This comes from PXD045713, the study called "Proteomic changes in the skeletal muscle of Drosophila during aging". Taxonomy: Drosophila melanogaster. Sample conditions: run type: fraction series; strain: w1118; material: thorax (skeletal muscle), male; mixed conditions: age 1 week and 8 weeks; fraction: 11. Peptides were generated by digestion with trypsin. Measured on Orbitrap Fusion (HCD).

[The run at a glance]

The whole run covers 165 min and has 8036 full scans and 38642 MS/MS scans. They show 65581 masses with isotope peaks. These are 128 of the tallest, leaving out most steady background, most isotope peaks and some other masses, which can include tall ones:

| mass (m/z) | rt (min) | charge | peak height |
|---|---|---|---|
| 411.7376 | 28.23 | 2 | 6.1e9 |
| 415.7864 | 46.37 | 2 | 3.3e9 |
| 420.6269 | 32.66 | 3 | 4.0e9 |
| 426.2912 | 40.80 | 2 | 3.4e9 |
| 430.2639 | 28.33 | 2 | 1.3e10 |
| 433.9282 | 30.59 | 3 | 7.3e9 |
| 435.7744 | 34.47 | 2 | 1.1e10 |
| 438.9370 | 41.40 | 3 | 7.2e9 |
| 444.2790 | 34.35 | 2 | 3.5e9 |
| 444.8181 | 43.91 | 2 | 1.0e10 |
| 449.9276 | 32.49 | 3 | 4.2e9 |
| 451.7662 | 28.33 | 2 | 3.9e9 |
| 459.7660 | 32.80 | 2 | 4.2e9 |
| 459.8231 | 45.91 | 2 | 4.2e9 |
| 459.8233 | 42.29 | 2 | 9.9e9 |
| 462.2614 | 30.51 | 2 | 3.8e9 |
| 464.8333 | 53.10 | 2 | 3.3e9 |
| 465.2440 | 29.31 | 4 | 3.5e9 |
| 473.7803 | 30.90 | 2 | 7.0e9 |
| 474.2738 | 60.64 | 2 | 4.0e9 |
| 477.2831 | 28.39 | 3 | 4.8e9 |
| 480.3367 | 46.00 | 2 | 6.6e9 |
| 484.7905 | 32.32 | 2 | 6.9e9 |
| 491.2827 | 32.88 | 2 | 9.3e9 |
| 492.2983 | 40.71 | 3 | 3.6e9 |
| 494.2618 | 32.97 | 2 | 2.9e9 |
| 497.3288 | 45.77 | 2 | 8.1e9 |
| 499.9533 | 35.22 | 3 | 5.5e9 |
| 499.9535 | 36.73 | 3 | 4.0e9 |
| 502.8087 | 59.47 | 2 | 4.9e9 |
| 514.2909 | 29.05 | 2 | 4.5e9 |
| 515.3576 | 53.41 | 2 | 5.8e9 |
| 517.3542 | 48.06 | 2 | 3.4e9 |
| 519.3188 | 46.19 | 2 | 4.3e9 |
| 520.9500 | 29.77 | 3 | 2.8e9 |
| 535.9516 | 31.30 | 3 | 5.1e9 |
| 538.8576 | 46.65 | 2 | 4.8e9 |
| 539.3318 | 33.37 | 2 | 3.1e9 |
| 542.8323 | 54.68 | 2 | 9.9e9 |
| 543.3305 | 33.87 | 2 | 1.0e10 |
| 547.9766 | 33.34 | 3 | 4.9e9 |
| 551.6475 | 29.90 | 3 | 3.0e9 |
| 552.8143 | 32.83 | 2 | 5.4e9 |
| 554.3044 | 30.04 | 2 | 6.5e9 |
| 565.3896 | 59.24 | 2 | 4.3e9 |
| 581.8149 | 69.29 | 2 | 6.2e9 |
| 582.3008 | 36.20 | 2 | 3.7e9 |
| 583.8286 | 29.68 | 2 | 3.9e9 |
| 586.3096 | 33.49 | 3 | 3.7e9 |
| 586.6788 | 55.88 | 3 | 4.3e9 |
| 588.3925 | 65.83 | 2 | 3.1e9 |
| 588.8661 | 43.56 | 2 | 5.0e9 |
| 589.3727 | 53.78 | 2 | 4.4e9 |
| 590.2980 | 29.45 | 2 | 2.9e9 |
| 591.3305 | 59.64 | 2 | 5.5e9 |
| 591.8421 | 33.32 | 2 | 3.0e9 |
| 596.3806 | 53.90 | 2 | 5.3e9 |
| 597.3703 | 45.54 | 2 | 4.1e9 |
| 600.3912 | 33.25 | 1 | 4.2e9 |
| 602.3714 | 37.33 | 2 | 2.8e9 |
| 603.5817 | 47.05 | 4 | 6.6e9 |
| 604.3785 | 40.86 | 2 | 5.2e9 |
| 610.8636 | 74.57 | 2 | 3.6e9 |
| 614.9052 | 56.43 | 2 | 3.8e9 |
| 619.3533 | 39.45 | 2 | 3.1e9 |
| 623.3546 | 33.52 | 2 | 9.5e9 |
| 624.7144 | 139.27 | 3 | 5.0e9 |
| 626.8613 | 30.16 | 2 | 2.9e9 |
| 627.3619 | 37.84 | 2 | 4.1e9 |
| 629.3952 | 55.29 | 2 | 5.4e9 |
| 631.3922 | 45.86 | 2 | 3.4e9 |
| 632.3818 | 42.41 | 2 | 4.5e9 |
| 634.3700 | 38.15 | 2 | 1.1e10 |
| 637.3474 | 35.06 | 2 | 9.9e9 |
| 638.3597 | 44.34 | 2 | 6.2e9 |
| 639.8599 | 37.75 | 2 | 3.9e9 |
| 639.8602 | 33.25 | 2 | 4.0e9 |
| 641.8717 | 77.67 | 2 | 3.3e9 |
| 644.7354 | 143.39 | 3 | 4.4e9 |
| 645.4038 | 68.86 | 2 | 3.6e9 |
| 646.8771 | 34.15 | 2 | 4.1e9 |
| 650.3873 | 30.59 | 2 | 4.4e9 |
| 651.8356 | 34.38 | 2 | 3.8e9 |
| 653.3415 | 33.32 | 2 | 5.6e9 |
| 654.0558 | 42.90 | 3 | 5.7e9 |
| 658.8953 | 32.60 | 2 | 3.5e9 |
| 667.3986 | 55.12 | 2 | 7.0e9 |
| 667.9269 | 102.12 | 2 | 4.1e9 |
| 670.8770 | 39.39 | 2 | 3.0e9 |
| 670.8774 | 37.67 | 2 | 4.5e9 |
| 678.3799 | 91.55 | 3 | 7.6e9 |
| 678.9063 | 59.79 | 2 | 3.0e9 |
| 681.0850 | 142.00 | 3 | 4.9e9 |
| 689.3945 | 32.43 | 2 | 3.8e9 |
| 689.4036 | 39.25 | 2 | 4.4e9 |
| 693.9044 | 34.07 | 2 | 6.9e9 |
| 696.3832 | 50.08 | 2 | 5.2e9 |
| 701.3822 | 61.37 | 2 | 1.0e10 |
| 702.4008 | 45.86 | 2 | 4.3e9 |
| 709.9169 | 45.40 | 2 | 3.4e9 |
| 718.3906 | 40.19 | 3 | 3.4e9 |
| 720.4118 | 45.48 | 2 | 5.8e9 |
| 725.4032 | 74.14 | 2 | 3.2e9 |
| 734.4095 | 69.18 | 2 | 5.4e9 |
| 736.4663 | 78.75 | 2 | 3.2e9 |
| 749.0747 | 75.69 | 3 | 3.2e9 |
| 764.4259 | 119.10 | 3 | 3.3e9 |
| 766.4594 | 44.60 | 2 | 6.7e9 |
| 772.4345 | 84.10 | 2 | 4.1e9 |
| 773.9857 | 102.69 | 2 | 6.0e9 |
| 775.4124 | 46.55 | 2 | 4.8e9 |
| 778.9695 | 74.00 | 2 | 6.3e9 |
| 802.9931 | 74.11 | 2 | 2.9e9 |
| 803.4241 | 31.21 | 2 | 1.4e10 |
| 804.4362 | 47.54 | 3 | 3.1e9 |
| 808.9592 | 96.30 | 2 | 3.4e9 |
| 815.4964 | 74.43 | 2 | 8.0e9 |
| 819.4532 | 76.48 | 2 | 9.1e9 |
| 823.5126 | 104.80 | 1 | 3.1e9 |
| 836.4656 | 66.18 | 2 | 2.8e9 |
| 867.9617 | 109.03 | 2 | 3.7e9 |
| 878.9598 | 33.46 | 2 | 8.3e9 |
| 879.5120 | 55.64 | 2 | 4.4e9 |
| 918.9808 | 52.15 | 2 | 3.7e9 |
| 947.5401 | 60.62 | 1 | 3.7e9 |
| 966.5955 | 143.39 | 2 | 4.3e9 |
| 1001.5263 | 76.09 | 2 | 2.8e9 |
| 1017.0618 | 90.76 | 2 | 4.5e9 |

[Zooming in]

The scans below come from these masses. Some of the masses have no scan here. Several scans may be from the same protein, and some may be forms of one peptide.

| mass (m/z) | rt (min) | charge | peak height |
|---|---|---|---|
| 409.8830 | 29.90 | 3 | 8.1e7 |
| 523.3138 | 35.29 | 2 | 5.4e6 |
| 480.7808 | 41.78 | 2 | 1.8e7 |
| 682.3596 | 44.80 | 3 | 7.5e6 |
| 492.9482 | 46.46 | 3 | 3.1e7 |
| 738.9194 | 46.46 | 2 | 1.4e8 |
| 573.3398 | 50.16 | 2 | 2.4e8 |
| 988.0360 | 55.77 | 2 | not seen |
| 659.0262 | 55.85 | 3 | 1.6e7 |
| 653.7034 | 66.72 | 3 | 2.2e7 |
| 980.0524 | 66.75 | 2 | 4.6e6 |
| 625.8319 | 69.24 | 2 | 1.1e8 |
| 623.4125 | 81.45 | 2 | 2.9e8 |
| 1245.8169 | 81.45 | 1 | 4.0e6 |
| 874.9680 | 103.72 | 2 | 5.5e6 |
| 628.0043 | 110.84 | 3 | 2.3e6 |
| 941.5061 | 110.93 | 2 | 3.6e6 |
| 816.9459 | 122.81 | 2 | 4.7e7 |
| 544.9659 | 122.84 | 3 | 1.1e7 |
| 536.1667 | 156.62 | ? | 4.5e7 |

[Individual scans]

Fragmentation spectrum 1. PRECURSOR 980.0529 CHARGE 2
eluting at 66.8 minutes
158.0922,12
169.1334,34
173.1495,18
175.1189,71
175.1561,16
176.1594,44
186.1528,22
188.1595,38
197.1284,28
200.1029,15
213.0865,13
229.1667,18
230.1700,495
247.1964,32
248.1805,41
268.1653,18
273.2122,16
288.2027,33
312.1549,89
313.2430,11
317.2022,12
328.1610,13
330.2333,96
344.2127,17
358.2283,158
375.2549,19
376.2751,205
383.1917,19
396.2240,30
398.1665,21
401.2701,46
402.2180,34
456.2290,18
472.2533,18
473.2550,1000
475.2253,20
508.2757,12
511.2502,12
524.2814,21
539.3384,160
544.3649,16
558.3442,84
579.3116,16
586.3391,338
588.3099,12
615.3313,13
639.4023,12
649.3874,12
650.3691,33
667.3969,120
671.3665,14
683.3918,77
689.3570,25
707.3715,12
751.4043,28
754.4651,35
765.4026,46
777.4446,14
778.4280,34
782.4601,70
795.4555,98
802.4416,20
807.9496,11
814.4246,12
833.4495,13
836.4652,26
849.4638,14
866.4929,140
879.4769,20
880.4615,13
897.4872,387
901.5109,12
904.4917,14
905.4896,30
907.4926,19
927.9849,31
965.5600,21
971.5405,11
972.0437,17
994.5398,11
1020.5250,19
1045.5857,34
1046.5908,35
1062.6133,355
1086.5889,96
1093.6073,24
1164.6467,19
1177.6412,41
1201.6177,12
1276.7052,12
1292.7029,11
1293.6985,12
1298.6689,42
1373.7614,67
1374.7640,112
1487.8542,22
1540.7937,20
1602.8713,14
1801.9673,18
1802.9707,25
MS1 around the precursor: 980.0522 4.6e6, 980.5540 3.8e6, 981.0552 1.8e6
Fragment matches: 473.2550 b2 | 230.1700 whole tag | 897.4872 b6 | 1062.6133 y7 | 586.3391 b3 | 376.2751 y1 | 539.3384 y2 | 358.2283 b1 | 866.4929 y5 | 667.3969 y3 | 1374.7640 y10 M+1 | 795.4555 y4 | 330.2333 a1 | 312.1549 int(PVD) | 558.3442 a3 | 683.3918 b4 | 782.4601 b5 | 1373.7614 y10 | 1177.6412 y8 | 1046.5908 y7-NH3 M+1 | 754.4651 a5 | 169.1334 int(PV-CO) | 778.4280 y4-NH3 | 1045.5857 y7-NH3 | 650.3691 y3-NH3 | 396.2240 int(PVAQ) | 197.1284 int(PV) | 1093.6073 b8 | 524.2814 int(PVAQQ) | 965.5600 y6 | 879.4769 b6-H2O | 383.1917 int(DPVA) | 1164.6467 b9 | 456.2290 b2-NH3 | 268.1653 int(PVA) | 972.0437 p-NH3^2 M+1 | 579.3116 int(PVDPVA) | 200.1029 int(AQ) | 777.4446 y4-H2O | 849.4638 y5-NH3 | 328.1610 int(AQQ) | 213.0865 int(DP) | 880.4615 b6-NH3 | 1293.6985 b10 M+1 | 649.3874 y3-H2O | 508.2757 int(PVDPV) | 1276.7052 y9 | 1292.7029 b10 | 994.5398 b7 | 971.5405 p-NH3^2
First choice: (+229.16)-QDLPVDPVAQQYK(+229.16), probability 99%
From: RNA polymerase II-associated protein 3 (spag, Q86PC1)

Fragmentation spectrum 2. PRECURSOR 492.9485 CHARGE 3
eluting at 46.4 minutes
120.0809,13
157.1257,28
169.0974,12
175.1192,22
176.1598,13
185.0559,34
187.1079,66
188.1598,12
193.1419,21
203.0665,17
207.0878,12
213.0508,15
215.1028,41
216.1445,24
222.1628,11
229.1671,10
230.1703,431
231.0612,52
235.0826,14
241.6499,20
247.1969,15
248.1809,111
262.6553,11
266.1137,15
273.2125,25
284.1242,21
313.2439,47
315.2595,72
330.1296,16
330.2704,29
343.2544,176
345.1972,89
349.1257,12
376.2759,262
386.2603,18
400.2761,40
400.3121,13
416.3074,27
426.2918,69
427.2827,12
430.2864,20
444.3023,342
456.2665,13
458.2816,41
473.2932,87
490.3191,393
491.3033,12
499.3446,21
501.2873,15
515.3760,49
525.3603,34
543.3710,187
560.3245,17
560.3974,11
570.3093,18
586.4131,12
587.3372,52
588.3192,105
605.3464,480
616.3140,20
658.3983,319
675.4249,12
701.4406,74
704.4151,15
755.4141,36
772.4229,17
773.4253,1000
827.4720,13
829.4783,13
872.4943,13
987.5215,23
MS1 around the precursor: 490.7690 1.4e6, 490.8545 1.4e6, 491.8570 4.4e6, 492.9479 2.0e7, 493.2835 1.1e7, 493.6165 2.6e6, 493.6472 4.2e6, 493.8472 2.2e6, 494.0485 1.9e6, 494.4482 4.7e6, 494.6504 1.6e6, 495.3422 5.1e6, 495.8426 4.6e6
Fragment matches: 773.4253 b5 | 605.3464 y3 | 230.1703 whole tag | 490.3191 y2 | 444.3023 b2 | 658.3983 b4 | 376.2759 y1 | 543.3710 b3 | 343.2544 b1 | 588.3192 y3-NH3 | 473.2932 y2-NH3 | 315.2595 a1 | 426.2918 b2-H2O | 187.1079 int(VD-CO) | 231.0612 int(DD) | 587.3372 y3-H2O | 515.3760 a3 | 215.1028 int(VD) | 755.4141 b5-H2O | 525.3603 b3-H2O | 416.3074 a2 | 987.5215 b7 | 203.0665 int(DD-CO) | 330.1296 int(VDD) | 704.4151 y4 | 872.4943 b6
First choice: (+229.16)-LTVDDVDNK(+229.16), probability 99%
From: Laminin subunit alpha (LanA, Q00174)

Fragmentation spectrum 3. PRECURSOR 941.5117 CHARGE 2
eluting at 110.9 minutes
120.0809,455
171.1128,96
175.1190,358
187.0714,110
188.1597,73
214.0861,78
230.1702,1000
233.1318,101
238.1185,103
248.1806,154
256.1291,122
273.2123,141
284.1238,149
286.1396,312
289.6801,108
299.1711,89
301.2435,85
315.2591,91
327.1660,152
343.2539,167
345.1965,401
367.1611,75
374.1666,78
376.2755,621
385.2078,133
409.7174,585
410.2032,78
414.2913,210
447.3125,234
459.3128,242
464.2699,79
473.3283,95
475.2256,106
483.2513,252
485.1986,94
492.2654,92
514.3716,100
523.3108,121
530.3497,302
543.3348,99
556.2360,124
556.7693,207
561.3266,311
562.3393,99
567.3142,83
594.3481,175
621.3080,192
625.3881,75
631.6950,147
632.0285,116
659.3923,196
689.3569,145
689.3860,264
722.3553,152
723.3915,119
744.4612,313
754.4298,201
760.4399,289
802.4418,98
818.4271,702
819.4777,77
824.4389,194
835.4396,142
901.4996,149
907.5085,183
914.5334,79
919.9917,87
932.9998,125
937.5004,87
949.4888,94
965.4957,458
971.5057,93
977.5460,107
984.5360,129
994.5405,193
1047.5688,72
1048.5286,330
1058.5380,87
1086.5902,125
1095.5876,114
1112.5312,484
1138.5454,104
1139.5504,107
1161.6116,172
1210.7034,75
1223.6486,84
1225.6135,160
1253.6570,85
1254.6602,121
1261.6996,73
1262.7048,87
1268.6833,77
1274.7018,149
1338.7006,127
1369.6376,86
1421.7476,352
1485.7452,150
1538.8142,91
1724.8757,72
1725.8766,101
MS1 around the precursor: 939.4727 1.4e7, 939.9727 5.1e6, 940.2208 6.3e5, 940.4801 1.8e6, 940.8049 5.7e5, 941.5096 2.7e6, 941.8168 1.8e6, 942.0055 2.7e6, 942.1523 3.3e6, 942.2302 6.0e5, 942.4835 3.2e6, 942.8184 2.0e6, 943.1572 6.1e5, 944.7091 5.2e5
Fragment matches: 230.1702 whole tag | 120.0809 imm F | 345.1965 b1 | 175.1190 y1 | 744.4612 y6 | 621.3080 b3 | 722.3553 b4 | 835.4396 b5 | 1139.5504 b8 M+1 | 1138.5454 b8 | 514.3716 y4 | 492.2654 b2 | 1262.7048 y11 M+1 | 464.2699 a2 | 1261.6996 y11 | 1047.5688 y9
First choice: (+229.16)-DFETLSTDTELLLR, probability 90%
From: Integrator complex subunit 1 (IntS1, Q9W1C5)

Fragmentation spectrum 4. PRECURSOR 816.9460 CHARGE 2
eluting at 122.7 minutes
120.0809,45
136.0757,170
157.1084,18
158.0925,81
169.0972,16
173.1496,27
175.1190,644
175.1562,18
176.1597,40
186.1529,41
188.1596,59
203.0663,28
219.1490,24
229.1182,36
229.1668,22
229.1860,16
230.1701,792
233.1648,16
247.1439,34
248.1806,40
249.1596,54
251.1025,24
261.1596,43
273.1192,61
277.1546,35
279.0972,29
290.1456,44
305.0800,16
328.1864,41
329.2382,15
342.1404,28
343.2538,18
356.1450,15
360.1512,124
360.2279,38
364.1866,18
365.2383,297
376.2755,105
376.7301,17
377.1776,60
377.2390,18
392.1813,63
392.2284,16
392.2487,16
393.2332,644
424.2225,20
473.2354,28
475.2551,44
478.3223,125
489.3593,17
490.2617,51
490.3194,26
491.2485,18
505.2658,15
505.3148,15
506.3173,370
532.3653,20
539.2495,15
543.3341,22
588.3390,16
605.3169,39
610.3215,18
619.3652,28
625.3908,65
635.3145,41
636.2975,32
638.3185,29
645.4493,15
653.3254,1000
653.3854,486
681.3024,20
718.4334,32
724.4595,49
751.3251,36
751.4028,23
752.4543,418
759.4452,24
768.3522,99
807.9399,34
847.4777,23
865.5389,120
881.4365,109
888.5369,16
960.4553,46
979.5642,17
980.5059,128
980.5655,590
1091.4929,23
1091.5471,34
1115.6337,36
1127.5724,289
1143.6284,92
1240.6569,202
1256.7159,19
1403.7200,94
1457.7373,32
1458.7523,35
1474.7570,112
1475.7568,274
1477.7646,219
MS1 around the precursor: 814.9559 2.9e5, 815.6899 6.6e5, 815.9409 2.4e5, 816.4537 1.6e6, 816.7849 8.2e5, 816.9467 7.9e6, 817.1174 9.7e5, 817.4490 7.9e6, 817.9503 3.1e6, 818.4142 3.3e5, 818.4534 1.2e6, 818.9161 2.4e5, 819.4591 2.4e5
Fragment matches: 653.3254 y5 | 230.1701 whole tag | 175.1190 y1 | 393.2332 b1 | 980.5655 b6 | 653.3854 b3 | 752.4543 b4 | 506.3173 b2 | 365.2383 a1 | 1127.5724 y9 | 1240.6569 y10 | 136.0757 imm Y | 980.5059 y8 | 478.3223 a2 | 360.1512 y3-NH3 | 865.5389 b5 | 881.4365 y7 | 768.3522 y6 | 1143.6284 b7 | 158.0925 y1-NH3 | 625.3908 a3 | 392.1813 int(IDY) | 273.1192 y2-NH3 | 377.1776 y3 | 249.1596 int(YI-CO) | 490.2617 y4 | 724.4595 a4 | 120.0809 imm F | 475.2551 int(FVID) | 290.1456 y2 | 261.1596 int(IF) | 328.1864 int(VID) | 635.3145 y5-H2O | 360.2279 int(IFV) | 751.3251 y6-NH3 | 229.1182 int(ID) | 1115.6337 a7 | 277.1546 int(YI) | 247.1439 int(FV) | 807.9399 p-H2O^2 | 636.2975 y5-NH3 | 279.0972 int(DY) | 473.2354 y4-NH3 | 203.0663 int(SD) | 251.1025 int(DY-CO) | 219.1490 int(FV-CO) | 1256.7159 b8 | 364.1866 int(YIS) | 157.1084 y1-H2O | 491.2485 int(VIDY) | 233.1648 int(IF-CO) | 505.2658 int(IDYI)
First choice: (+229.16)-YIFVIDYISDR, probability 99%
From: Laminin subunit alpha (LanA, Q00174)

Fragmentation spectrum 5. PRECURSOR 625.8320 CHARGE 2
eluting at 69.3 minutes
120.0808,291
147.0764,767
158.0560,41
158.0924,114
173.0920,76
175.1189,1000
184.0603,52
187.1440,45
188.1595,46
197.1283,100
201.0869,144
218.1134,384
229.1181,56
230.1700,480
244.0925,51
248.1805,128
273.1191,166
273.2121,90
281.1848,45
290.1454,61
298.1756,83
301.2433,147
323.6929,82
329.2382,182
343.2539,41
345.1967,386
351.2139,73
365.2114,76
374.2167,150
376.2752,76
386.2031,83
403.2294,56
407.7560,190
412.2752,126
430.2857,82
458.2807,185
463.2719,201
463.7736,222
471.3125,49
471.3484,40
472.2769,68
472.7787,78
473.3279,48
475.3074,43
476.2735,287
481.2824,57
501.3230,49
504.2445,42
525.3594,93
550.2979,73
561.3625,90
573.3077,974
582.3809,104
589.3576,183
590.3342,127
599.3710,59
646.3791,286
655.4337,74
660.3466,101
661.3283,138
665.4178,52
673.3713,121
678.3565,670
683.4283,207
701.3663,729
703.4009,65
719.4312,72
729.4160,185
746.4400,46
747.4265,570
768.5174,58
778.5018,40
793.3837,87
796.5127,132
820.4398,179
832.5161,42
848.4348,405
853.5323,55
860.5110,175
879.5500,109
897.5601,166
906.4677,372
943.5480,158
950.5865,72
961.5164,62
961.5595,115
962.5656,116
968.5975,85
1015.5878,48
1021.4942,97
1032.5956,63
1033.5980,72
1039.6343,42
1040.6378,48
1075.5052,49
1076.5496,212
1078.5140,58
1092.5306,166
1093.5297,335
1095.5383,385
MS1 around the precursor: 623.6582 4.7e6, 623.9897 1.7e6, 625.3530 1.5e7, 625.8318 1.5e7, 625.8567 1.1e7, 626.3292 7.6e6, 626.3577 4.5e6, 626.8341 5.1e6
Fragment matches: 175.1189 y1 | 573.3077 b3 | 701.3663 b4 | 678.3565 y5 | 230.1700 whole tag | 848.4348 b5 | 345.1967 b1 | 906.4677 y7 | 120.0808 imm F | 1076.5496 b7 | 458.2807 b2 | 820.4398 a5 | 273.1191 y2-NH3 | 661.3283 y5-NH3 | 673.3713 a4 | 158.0924 y1-NH3 | 660.3466 y5-H2O | 793.3837 y6 | 386.2031 y3-NH3 | 430.2857 a2 | 550.2979 y4 | 961.5164 b6 | 290.1454 y2 | 403.2294 y3 | 504.2445 int(LDQF)
First choice: (+229.16)-DLDQFLDR, probability 99%
From: Lipid droplet defective, isoform E (ldd, X2JG15)

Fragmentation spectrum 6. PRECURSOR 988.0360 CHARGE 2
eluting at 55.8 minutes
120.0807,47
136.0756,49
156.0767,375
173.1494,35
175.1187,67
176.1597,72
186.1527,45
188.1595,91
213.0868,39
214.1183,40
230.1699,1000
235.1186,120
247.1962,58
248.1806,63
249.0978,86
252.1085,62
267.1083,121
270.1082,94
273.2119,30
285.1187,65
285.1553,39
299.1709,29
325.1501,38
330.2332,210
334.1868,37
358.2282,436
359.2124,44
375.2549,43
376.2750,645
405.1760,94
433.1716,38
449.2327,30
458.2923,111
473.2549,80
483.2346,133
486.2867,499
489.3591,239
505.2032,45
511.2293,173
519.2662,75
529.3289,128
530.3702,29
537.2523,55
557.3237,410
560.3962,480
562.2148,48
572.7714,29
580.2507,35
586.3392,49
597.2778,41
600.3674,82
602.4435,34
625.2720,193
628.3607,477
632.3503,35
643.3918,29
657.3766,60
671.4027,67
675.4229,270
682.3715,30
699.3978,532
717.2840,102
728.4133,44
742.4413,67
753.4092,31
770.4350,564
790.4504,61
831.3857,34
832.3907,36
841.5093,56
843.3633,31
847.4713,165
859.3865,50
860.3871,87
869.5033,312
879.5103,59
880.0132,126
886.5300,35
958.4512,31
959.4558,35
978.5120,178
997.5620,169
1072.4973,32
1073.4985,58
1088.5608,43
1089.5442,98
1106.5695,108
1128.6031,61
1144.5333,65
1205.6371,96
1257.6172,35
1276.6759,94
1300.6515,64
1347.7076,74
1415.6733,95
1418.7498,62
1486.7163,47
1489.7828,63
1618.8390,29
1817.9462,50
Fragment matches: 230.1699 whole tag | 376.2750 y1 | 770.4350 b6 | 699.3978 b5 | 486.2867 b2 | 560.3962 y3 | 628.3607 b4 | 358.2282 b1 | 557.3237 b3 | 869.5033 b7 | 675.4229 y4 | 489.3591 y2 | 330.2332 a1 | 978.5120 y7 | 997.5620 b8 | 847.4713 y6 | 529.3289 a3 | 458.2923 a2 | 1106.5695 y8 | 1089.5442 y8-NH3 | 1205.6371 y9 | 1415.6733 b12 | 1276.6759 y10 | 600.3674 a4 | 1347.7076 y11 | 742.4413 a6 | 671.4027 a5 | 1300.6515 b11 | 1489.7828 y13 | 1418.7498 y12 | 790.4504 y5 | 1128.6031 b9 | 841.5093 a7 | 1486.7163 b13 | 1088.5608 y8-H2O | 214.1183 int(AAA) | 285.1553 int(AAAA) | 753.4092 b6-NH3 | 682.3715 b5-NH3 | 299.1709 int(AVQ)
First choice: (+229.16)-QQAAAAVQMGDDALK(+229.16), probability 99%
From: Combover, isoform A (cmb, Q9VU76)

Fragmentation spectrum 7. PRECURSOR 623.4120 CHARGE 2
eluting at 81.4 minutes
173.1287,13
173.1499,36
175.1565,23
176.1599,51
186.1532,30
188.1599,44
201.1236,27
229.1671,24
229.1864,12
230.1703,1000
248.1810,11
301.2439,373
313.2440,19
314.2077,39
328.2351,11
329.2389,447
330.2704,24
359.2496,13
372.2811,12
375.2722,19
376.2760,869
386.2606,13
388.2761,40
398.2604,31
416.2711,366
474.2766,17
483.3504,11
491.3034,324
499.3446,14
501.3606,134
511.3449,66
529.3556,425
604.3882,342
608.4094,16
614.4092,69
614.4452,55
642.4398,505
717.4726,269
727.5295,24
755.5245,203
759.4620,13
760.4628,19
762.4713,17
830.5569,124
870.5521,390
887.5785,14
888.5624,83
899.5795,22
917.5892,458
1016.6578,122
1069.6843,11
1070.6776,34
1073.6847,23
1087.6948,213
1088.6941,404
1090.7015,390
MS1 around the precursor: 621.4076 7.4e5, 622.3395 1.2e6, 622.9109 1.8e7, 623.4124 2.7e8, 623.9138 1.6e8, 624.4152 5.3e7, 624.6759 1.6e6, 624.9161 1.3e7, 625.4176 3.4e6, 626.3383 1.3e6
Fragment matches: 230.1703 whole tag | 376.2760 y1 | 642.4398 b4 | 917.5892 y6 | 329.2389 b1 | 529.3556 b3 | 870.5521 b6 | 301.2439 a1 | 416.2711 b2 | 604.3882 y3 | 491.3034 y2 | 717.4726 y4 | 755.5245 b5 | 501.3606 a3 | 830.5569 y5 | 614.4092 p-H2O^2 | 511.3449 b3-H2O | 614.4452 a4 | 388.2761 a2 | 314.2077 int(SLL) | 398.2604 b2-H2O | 201.1236 int(SL) | 727.5295 a5 | 899.5795 y6-H2O | 474.2766 y2-NH3 | 359.2496 y1-NH3 | 173.1287 int(SL-CO)
First choice: (+229.16)-VSLLIDK(+229.16), probability 99%
From: Laminin subunit alpha (LanA, Q00174)

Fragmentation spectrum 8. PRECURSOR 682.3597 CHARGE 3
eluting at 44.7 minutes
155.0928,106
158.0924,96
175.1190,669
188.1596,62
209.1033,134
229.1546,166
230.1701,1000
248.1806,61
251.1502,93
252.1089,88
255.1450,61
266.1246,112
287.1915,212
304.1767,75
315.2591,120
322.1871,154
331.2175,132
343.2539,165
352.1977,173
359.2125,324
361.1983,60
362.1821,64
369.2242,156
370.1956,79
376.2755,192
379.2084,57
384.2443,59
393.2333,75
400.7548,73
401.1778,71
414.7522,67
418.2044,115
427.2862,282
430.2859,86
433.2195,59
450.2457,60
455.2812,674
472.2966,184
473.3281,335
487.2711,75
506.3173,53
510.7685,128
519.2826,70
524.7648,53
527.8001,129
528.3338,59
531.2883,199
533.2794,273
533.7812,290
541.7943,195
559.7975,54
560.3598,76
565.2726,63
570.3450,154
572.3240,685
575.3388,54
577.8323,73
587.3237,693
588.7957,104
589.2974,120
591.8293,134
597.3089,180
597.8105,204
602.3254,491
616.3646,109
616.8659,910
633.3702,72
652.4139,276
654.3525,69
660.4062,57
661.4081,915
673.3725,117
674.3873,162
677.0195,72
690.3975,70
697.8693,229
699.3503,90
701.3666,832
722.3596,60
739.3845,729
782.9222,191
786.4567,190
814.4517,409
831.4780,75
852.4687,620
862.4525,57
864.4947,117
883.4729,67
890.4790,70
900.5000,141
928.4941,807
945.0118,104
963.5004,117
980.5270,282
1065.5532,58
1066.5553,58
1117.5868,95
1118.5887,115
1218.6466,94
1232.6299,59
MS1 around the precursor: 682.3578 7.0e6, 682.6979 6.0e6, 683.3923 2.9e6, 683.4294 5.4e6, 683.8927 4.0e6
Fragment matches: 230.1701 whole tag | 701.3666 b4 | 928.4941 b6 | 739.3845 y6 | 587.3237 b3 | 175.1190 y1 | 852.4687 y7 | 602.3254 y5 | 814.4517 b5 | 359.2125 b1 | 533.7812 b7^2 M+1 | 980.5270 y8 | 533.2794 b7^2 | 597.8105 b8^2 M+1 | 531.2883 y4 | 786.4567 a5 | 472.2966 b2 | 597.3089 b8^2 | 322.1871 int(LHA) | 900.5000 a6 | 331.2175 a1 | 589.2974 b8-NH3^2 M+1 | 673.3725 a4 | 963.5004 y8-NH3 | 1118.5887 y9 M+1 | 418.2044 y3 | 588.7957 b8-NH3^2 | 158.0924 y1-NH3 | 1117.5868 y9 | 370.1956 y6^2 | 401.1778 y3-NH3 | 450.2457 int(QLHA) | 722.3596 y6-NH3 | 1066.5553 b7 M+1 | 1065.5532 b7 | 379.2084 int(HQL) | 524.7648 b7-NH3^2
First choice: (+229.16)-EIDNLNHQLHALQDR, probability 99%
From: Combover, isoform A (cmb, Q9VU76)

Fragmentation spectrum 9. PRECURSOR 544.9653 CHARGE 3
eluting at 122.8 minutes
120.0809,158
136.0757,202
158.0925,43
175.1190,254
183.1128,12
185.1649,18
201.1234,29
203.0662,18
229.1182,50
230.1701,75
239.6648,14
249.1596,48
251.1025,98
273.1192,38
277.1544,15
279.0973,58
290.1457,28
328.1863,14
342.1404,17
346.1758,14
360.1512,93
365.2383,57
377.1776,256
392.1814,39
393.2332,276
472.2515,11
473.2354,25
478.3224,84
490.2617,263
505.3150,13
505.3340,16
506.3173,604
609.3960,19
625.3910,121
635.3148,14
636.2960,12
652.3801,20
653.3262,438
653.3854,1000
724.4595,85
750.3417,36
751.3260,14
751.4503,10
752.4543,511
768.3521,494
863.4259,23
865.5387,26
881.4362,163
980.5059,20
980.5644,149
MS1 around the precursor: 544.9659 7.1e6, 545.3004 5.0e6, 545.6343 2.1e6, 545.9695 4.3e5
Same neutral mass as scan 4, at another charge and at about the same time. Shared peaks include scan 4's y1, y2, y3, y4, y5, y6, y7 and y8.
Fragment matches: 653.3854 b3 | 506.3173 b2 | 752.4543 b4 | 768.3521 y6 | 653.3262 y5 | 393.2332 b1 | 490.2617 y4 | 377.1776 y3 | 175.1190 y1 | 136.0757 imm Y | 881.4362 y7 | 120.0809 imm F | 980.5644 b6 | 625.3910 a3 | 251.1025 int(DY-CO) | 360.1512 y3-NH3 | 724.4595 a4 | 478.3224 a2 | 230.1701 whole tag | 279.0973 int(DY) | 365.2383 a1 | 229.1182 int(ID) | 249.1596 int(YI-CO) | 158.0925 y1-NH3 | 392.1814 int(IDY) | 273.1192 y2-NH3 | 750.3417 y6-H2O | 201.1234 int(IS) | 290.1457 y2 | 865.5387 b5 | 473.2354 y4-NH3 | 863.4259 y7-H2O | 980.5059 y8 | 203.0662 int(SD) | 277.1544 int(YI) | 328.1863 int(VID) | 751.3260 y6-NH3 | 635.3148 y5-H2O | 636.2960 y5-NH3 | 183.1128 int(IS-H2O) | 472.2515 y4-H2O
First choice: (+229.16)-YIFVIDYISDR, probability 99%
From: Laminin subunit alpha (LanA, Q00174)

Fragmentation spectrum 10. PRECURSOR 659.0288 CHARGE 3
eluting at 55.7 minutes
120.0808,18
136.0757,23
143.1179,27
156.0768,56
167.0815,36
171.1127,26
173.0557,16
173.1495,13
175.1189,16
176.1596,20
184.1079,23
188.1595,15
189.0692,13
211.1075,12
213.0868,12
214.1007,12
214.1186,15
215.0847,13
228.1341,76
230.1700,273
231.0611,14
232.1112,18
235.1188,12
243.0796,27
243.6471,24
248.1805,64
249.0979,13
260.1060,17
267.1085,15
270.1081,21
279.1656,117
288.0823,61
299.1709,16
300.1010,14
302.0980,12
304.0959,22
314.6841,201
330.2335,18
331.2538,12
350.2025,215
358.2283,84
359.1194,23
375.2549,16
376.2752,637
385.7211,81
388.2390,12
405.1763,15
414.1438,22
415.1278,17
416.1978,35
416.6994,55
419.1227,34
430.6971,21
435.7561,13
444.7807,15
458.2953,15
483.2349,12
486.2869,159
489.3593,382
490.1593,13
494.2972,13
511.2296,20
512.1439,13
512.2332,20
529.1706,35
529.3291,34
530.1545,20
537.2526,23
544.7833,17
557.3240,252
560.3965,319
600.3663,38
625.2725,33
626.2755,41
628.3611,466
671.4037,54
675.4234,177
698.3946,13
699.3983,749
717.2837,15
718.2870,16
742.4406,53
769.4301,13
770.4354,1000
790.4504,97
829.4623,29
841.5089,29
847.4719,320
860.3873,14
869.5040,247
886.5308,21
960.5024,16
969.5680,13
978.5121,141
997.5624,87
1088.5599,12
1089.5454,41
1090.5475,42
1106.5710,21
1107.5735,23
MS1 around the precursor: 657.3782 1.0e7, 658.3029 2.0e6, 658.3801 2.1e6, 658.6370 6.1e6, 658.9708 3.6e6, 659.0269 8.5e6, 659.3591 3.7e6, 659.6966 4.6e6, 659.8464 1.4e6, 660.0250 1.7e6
Same neutral mass as scan 6, in a different charge state and at about the same time. Recurring here: scan 6's y1, y2, y3, y4, y5, y6, y7 and y8.
Fragment matches: 770.4354 b6 | 699.3983 b5 | 376.2752 y1 | 628.3611 b4 | 489.3593 y2 | 847.4719 y6 | 560.3965 y3 | 230.1700 whole tag | 557.3240 b3 | 869.5040 b7 | 675.4234 y4 | 486.2869 b2 | 978.5121 y7 | 790.4504 y5 | 997.5624 b8 | 358.2283 b1 | 228.1341 int(VQ) | 288.0823 int(GDD) | 671.4037 a5 | 742.4406 a6 | 1090.5475 y8-NH3 M+1 | 1089.5454 y8-NH3 | 600.3663 a4 | 416.1978 int(VQMG) | 419.1227 int(MGDD) | 529.3291 a3 | 829.4623 y6-H2O | 841.5089 a7 | 143.1179 int(AV-CO) | 171.1127 int(AV) | 1107.5735 y8 M+1 | 359.1194 int(GDDA) | 304.0959 int(MGD) | 1106.5710 y8 | 232.1112 int(QM-CO) | 330.2335 a1 | 544.7833 y8-H2O^2 | 260.1060 int(QM) | 173.0557 int(GD) | 960.5024 y7-H2O | 299.1709 int(AVQ) | 214.1186 int(AAA) | 458.2953 a2 | 231.0611 int(DD) | 969.5680 a8 | 189.0692 int(MG) | 302.0980 int(DDA) | 1088.5599 y8-H2O
First choice: (+229.16)-QQAAAAVQMGDDALK(+229.16), probability 99%
From: Combover, isoform A (cmb, Q9VU76)

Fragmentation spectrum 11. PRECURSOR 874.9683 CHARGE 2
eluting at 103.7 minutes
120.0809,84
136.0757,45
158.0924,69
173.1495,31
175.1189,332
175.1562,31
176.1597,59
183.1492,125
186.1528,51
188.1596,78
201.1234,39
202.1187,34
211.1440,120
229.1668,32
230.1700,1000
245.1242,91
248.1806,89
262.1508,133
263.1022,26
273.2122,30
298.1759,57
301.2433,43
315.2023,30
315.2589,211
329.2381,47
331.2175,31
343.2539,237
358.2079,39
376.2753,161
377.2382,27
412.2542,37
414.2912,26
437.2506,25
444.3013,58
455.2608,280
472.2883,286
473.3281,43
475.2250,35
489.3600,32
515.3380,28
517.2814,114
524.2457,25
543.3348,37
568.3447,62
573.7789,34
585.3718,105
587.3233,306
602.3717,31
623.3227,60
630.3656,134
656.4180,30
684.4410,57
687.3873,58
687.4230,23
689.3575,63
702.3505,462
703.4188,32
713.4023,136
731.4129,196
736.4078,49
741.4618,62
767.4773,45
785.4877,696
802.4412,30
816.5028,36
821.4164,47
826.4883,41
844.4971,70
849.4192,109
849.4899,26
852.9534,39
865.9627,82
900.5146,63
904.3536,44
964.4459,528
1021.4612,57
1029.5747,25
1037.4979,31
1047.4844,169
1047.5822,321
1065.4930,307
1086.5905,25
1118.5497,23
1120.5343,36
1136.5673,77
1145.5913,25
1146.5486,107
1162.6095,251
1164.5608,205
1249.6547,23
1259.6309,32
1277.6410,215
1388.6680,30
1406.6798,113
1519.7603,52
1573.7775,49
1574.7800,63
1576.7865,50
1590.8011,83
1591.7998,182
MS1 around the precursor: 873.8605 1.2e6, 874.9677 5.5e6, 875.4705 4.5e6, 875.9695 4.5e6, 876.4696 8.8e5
Fragment matches: 230.1700 whole tag | 785.4877 y7 | 964.4459 b6 | 702.3505 b4 | 175.1189 y1 | 1047.5822 y9 | 1065.4930 b7 | 587.3233 b3 | 455.2608 y4-NH3 | 1162.6095 y10 | 343.2539 b1 | 1277.6410 b9 | 315.2589 a1 | 1164.5608 b8 | 1047.4844 b7-H2O | 262.1508 y2 | 183.1492 int(LP-CO) | 211.1440 int(LP) | 1406.6798 y12 | 849.4192 b5 | 1146.5486 b8-H2O | 585.3718 y5 | 245.1242 y2-NH3 | 120.0809 imm F | 865.9627 p-H2O^2 | 1136.5673 a8 | 158.0924 y1-NH3 | 900.5146 y8 | 568.3447 y5-NH3 | 444.3013 a2 | 684.4410 y6 | 298.1759 int(PLS) | 767.4773 y7-H2O | 358.2079 y3-NH3 | 201.1234 int(TV) | 1259.6309 b9-H2O | 1037.4979 a7 | 1388.6680 y12-H2O | 263.1022 int(DF) | 1145.5913 y10-NH3 | 1029.5747 y9-H2O | 1249.6547 a9
First choice: (+229.16)-LEDDFDTVLPLSR, probability 99%
From: Lipid droplet defective, isoform E (ldd, X2JG15)
Likely co-fragmented peptide: (+229.16)-TYEILNTELHDELPALYDSR/3 at m/z 874.45, with 623.3227 b3 | 736.4078 b4 | 821.4164 y7 | 849.4899 b5

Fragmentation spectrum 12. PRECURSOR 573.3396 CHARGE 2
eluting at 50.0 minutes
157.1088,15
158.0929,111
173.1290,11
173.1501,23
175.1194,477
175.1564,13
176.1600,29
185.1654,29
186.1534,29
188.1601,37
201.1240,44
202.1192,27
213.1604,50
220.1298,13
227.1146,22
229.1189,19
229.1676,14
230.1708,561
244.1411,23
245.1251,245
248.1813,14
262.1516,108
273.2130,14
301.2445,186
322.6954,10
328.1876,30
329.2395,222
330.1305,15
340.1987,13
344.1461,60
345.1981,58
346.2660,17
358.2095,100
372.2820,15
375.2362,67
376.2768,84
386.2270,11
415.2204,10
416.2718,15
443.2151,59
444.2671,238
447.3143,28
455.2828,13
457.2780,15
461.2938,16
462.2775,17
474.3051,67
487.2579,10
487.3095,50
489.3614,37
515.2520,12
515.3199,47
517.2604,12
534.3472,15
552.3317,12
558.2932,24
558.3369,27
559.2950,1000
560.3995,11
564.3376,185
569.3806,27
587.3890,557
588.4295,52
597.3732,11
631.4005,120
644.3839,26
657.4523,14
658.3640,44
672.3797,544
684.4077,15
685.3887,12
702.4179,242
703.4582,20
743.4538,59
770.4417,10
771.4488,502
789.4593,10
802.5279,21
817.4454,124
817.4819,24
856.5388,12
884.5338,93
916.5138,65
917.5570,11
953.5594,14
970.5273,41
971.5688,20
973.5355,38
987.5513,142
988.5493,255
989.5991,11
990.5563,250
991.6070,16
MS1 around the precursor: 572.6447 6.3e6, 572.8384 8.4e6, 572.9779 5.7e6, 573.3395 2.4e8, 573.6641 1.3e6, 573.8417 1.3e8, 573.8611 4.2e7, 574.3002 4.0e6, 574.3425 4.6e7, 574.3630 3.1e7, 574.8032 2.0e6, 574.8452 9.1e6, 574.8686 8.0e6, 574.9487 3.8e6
Fragment matches: 559.2950 b3 | 230.1708 whole tag | 587.3890 y5 | 672.3797 b4 | 771.4488 b5 | 175.1194 y1 | 245.1251 y2-NH3 | 702.4179 y6 | 444.2671 b2 | 329.2395 b1 | 301.2445 a1 | 564.3376 p-H2O^2 | 817.4454 y7 | 158.0929 y1-NH3 | 262.1516 y2 | 358.2095 y3-NH3 | 884.5338 b6 | 474.3051 y4 | 375.2362 y3 | 344.1461 int(DDI) | 443.2151 int(DDIV) | 743.4538 a5 | 213.1604 int(IV) | 201.1240 int(IS) | 328.1876 int(DIV) | 185.1654 int(IV-CO) | 569.3806 y5-H2O | 644.3839 a4 | 244.1411 y2-H2O | 971.5688 b7 | 229.1189 int(DI) | 457.2780 y4-NH3 | 684.4077 y6-H2O | 157.1088 y1-H2O | 416.2718 a2 | 953.5594 b7-H2O | 856.5388 a6 | 685.3887 y6-NH3 | 173.1290 int(IS-CO)
First choice: (+229.16)-VDDIVISR, probability 99%
From: Laminin subunit alpha (LanA, Q00174)

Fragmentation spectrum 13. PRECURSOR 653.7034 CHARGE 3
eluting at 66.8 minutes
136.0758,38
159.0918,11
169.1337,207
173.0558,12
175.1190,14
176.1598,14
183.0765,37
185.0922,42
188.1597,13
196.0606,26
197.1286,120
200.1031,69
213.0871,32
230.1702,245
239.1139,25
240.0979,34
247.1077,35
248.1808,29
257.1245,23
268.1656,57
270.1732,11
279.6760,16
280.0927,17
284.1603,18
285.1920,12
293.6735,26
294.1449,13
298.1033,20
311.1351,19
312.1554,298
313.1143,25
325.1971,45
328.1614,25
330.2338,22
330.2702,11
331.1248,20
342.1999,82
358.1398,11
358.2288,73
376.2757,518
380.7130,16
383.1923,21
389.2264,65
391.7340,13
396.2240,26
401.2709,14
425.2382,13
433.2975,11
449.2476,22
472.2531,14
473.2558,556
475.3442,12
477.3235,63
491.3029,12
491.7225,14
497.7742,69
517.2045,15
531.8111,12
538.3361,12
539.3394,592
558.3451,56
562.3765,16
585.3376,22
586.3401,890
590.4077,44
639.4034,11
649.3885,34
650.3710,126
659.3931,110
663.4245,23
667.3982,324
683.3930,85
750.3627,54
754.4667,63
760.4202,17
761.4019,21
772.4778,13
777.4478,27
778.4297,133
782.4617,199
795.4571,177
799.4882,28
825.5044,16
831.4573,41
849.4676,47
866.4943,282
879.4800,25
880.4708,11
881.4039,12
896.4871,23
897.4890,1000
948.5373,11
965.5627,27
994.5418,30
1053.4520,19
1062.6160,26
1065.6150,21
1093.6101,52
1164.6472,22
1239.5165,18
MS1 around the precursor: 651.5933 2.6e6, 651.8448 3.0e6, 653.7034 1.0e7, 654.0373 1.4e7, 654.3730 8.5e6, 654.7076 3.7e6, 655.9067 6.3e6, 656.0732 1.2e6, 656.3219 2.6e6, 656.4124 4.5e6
The same neutral mass as scan 1, in a different charge state and at about the same time. Recurring here: that scan's b9, y1, y2, y3, y4, y5, y6 and y7.
Fragment matches: 897.4890 b6 | 586.3401 b3 | 539.3394 y2 | 473.2558 b2 | 376.2757 y1 | 667.3982 y3 | 312.1554 int(PVD) | 866.4943 y5 | 230.1702 whole tag | 169.1337 int(PV-CO) | 782.4617 b5 | 795.4571 y4 | 778.4297 y4-NH3 | 650.3710 y3-NH3 | 197.1286 int(PV) | 683.3930 b4 | 358.2288 b1 | 200.1031 int(AQ) | 754.4667 a5 | 268.1656 int(PVA) | 558.3451 a3 | 1093.6101 b8 | 849.4676 y5-NH3 | 185.0922 int(DP-CO) | 136.0758 imm Y | 649.3885 y3-H2O | 213.0871 int(DP) | 994.5418 b7 | 965.5627 y6 | 777.4478 y4-H2O | 396.2240 int(PVAQ) | 1062.6160 y7 | 328.1614 int(AQQ) | 879.4800 b6-H2O | 257.1245 int(QQ) | 330.2338 a1 | 1164.6472 b9 | 1065.6150 a8 | 383.1923 int(DPVA) | 425.2382 y5-NH3^2 | 531.8111 y7^2 | 270.1732 y2^2 | 948.5373 y6-NH3
First choice: (+229.16)-QDLPVDPVAQQYK(+229.16), probability 99%
From: RNA polymerase II-associated protein 3 (spag, Q86PC1)

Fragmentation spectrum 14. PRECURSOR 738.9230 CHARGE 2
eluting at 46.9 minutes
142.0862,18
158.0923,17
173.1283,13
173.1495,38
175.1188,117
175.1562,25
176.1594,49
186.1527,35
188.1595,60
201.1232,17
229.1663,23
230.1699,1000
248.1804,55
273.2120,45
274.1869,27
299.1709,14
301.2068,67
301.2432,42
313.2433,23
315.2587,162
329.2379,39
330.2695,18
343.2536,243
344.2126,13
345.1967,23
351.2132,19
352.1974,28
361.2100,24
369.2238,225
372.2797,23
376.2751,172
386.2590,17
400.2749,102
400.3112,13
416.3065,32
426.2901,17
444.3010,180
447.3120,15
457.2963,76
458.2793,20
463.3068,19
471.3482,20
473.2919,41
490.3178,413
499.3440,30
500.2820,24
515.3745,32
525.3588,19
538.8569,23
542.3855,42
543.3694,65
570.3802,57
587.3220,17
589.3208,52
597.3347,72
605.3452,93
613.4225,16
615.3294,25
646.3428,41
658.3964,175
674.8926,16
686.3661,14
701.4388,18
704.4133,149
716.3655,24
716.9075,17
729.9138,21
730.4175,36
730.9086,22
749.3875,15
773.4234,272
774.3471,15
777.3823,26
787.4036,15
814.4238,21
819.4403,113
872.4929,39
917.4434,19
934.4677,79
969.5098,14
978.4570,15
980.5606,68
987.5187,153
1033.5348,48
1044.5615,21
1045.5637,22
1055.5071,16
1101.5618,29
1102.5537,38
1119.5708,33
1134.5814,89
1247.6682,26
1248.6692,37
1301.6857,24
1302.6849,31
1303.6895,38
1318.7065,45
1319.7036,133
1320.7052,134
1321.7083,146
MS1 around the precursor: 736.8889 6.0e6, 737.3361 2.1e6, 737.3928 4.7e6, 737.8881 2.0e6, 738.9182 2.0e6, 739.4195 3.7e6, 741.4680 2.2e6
The same neutral mass as scan 2, in a different charge state. Shared peaks include scan 2's b4, b5, b6, b7, y1, y2, y3 and y4.
Fragment matches: 230.1699 whole tag | 490.3178 y2 | 773.4234 b5 | 343.2536 b1 | 444.3010 b2 | 658.3964 b4 | 376.2751 y1 | 315.2587 a1 | 987.5187 b7 | 704.4133 y4 | 819.4403 y5 | 605.3452 y3 | 1134.5814 y8 | 934.4677 y6 | 543.3694 b3 | 1033.5348 y7 | 473.2919 y2-NH3 | 872.4929 b6 | 730.4175 p-H2O^2 M+1 | 515.3745 a3 | 416.3065 a2 | 1101.5618 b8 | 729.9138 p-H2O^2 | 525.3588 b3-H2O | 917.4434 y6-NH3 | 426.2901 b2-H2O | 201.1232 int(TV) | 969.5098 b7-H2O | 173.1283 int(TV-CO)
First choice: (+229.16)-LTVDDVDNK(+229.16), probability 99%
From: Laminin subunit alpha (LanA, Q00174)

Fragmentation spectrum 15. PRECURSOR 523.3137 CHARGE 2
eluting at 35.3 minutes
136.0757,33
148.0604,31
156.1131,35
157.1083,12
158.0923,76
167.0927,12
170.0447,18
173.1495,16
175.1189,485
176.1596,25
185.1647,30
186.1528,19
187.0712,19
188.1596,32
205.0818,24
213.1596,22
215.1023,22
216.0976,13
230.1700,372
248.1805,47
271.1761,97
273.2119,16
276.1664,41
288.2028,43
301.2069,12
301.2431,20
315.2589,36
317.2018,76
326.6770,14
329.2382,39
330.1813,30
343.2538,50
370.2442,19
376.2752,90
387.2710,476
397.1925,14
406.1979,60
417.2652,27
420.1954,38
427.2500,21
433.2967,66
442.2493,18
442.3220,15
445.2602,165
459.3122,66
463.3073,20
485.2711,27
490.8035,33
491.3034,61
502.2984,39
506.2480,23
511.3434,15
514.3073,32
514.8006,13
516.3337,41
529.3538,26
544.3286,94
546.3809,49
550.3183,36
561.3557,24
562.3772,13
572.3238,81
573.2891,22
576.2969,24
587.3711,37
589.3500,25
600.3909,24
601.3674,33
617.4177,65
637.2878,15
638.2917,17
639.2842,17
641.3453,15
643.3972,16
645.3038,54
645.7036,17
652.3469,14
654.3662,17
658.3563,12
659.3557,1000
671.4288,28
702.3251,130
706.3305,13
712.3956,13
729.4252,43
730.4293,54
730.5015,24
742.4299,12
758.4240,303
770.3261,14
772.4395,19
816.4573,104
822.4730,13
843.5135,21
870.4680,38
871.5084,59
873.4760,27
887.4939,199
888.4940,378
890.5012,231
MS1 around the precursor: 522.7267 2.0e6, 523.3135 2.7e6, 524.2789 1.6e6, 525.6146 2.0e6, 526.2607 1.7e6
Fragment matches: 659.3557 b4 | 175.1189 y1 | 387.2710 y3 | 230.1700 whole tag | 758.4240 b5 | 445.2602 b2 | 271.1761 y2-NH3 | 544.3286 b3 | 317.2018 b1 | 158.0923 y1-NH3 | 871.5084 b6 | 730.4293 a5 | 288.2028 y2 | 729.4252 y6 | 516.3337 a3 | 502.2984 y4 | 601.3674 y5 | 514.3073 p-H2O^2 | 185.1647 int(VL-CO) | 417.2652 a2 | 485.2711 y4-NH3 | 213.1596 int(VL) | 215.1023 int(VD) | 843.5135 a6 | 427.2500 b2-H2O | 370.2442 y3-NH3 | 641.3453 b4-H2O | 514.8006 p-NH3^2 | 712.3956 y6-NH3 | 157.1083 y1-H2O
First choice: (+229.16)-SQVDVLR, probability 99%
From: Combover, isoform A (cmb, Q9VU76)

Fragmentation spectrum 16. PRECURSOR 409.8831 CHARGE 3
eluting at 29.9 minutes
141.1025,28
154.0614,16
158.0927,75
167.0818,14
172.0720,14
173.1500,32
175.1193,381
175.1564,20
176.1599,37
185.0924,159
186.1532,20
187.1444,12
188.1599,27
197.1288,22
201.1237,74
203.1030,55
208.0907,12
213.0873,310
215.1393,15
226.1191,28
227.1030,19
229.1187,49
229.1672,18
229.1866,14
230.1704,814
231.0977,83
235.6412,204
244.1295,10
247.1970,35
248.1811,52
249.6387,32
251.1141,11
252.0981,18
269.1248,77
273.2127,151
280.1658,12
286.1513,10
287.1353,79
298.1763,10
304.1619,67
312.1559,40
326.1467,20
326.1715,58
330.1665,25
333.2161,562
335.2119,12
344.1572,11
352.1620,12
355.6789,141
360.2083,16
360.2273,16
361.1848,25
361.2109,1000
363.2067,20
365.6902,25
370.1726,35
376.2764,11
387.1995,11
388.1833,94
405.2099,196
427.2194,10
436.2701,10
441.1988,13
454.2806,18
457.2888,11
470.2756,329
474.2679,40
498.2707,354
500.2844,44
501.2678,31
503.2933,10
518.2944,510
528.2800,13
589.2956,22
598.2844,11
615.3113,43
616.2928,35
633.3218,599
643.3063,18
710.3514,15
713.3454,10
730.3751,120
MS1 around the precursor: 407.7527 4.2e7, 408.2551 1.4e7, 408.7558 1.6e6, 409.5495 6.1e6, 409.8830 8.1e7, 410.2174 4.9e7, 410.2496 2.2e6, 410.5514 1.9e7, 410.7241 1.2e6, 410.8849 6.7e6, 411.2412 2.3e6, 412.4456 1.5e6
Fragment matches: 361.2109 b1 | 230.1704 whole tag | 633.3218 y5 | 333.2161 a1 | 518.2944 y4 | 175.1193 y1 | 498.2707 b2 | 470.2756 a2 | 213.0873 int(PD) | 405.2099 y3 | 185.0924 int(PD-CO) | 355.6789 b4^2 | 730.3751 y6 | 388.1833 y3-NH3 | 231.0977 int(TE) | 287.1353 y2-NH3 | 158.0927 y1-NH3 | 201.1237 int(DL-CO) | 304.1619 y2 | 326.1715 int(PDL) | 203.1030 int(TE-CO) | 229.1187 int(DL) | 500.2844 y4-H2O | 615.3113 y5-H2O | 312.1559 int(DLT-H2O) | 616.2928 y5-NH3 | 249.6387 b2^2 | 501.2678 y4-NH3 | 330.1665 int(DLT) | 365.6902 y6^2 | 197.1288 int(LT-H2O) | 710.3514 b4 | 215.1393 int(LT) | 187.1444 int(LT-CO) | 387.1995 y3-H2O | 713.3454 y6-NH3 | 244.1295 y6^3 | 286.1513 y2-H2O | 427.2194 int(PDLT)
First choice: (+229.16)-MHPDLTER, probability 99%
From: Phenylalanine--tRNA ligase alpha subunit (alpha-PheRS, Q9W3J5)

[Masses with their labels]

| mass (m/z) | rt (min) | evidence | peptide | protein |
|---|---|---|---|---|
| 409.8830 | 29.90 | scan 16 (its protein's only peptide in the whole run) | (+229.16)-MHPDLTER | alpha-PheRS (rests on one peptide) |
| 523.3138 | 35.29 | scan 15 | (+229.16)-SQVDVLR | cmb |
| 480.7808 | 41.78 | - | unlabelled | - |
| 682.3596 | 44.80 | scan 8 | (+229.16)-EIDNLNHQLHALQDR | cmb |
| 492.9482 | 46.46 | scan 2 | (+229.16)-LTVDDVDNK(+229.16) | LanA |
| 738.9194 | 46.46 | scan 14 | (+229.16)-LTVDDVDNK(+229.16) | LanA |
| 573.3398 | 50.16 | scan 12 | (+229.16)-VDDIVISR | LanA |
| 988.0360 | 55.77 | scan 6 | (+229.16)-QQAAAAVQMGDDALK(+229.16) | cmb |
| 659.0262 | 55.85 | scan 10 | (+229.16)-QQAAAAVQMGDDALK(+229.16) | cmb |
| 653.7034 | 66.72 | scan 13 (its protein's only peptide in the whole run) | (+229.16)-QDLPVDPVAQQYK(+229.16) | spag (rests on one peptide) |
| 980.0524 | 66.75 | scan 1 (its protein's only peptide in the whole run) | (+229.16)-QDLPVDPVAQQYK(+229.16) | spag (rests on one peptide) |
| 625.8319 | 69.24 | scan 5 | (+229.16)-DLDQFLDR | ldd |
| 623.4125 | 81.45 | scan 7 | (+229.16)-VSLLIDK(+229.16) | LanA |
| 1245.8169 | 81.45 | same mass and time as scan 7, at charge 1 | (+229.16)-VSLLIDK(+229.16) | LanA |
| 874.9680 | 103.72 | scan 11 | (+229.16)-LEDDFDTVLPLSR | ldd |
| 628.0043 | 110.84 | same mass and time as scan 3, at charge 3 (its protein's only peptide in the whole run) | (+229.16)-DFETLSTDTELLLR | IntS1 (rests on one peptide) |
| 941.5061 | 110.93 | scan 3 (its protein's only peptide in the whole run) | (+229.16)-DFETLSTDTELLLR | IntS1 (rests on one peptide) |
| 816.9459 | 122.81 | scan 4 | (+229.16)-YIFVIDYISDR | LanA |
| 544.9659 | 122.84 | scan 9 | (+229.16)-YIFVIDYISDR | LanA |
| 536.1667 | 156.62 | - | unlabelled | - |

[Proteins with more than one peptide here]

- Scans 2, 4, 7, 9, 12 and 14: 4 peptides of Laminin subunit alpha (LanA, Q00174). These scans cover residues 1063-1073, 2976-2983, 3148-3156 and 3446-3452 of its 3712 residues.
- Scans 5 and 11: 2 peptides of Lipid droplet defective, isoform E (ldd, X2JG15). These scans cover residues 1242-1254 and 1745-1752 of its 1998 residues.
- Scans 6, 8, 10 and 15: 3 peptides of Combover, isoform A (cmb, Q9VU76). These scans cover residues 248-254, 627-641 and 896-910 of its 1657 residues.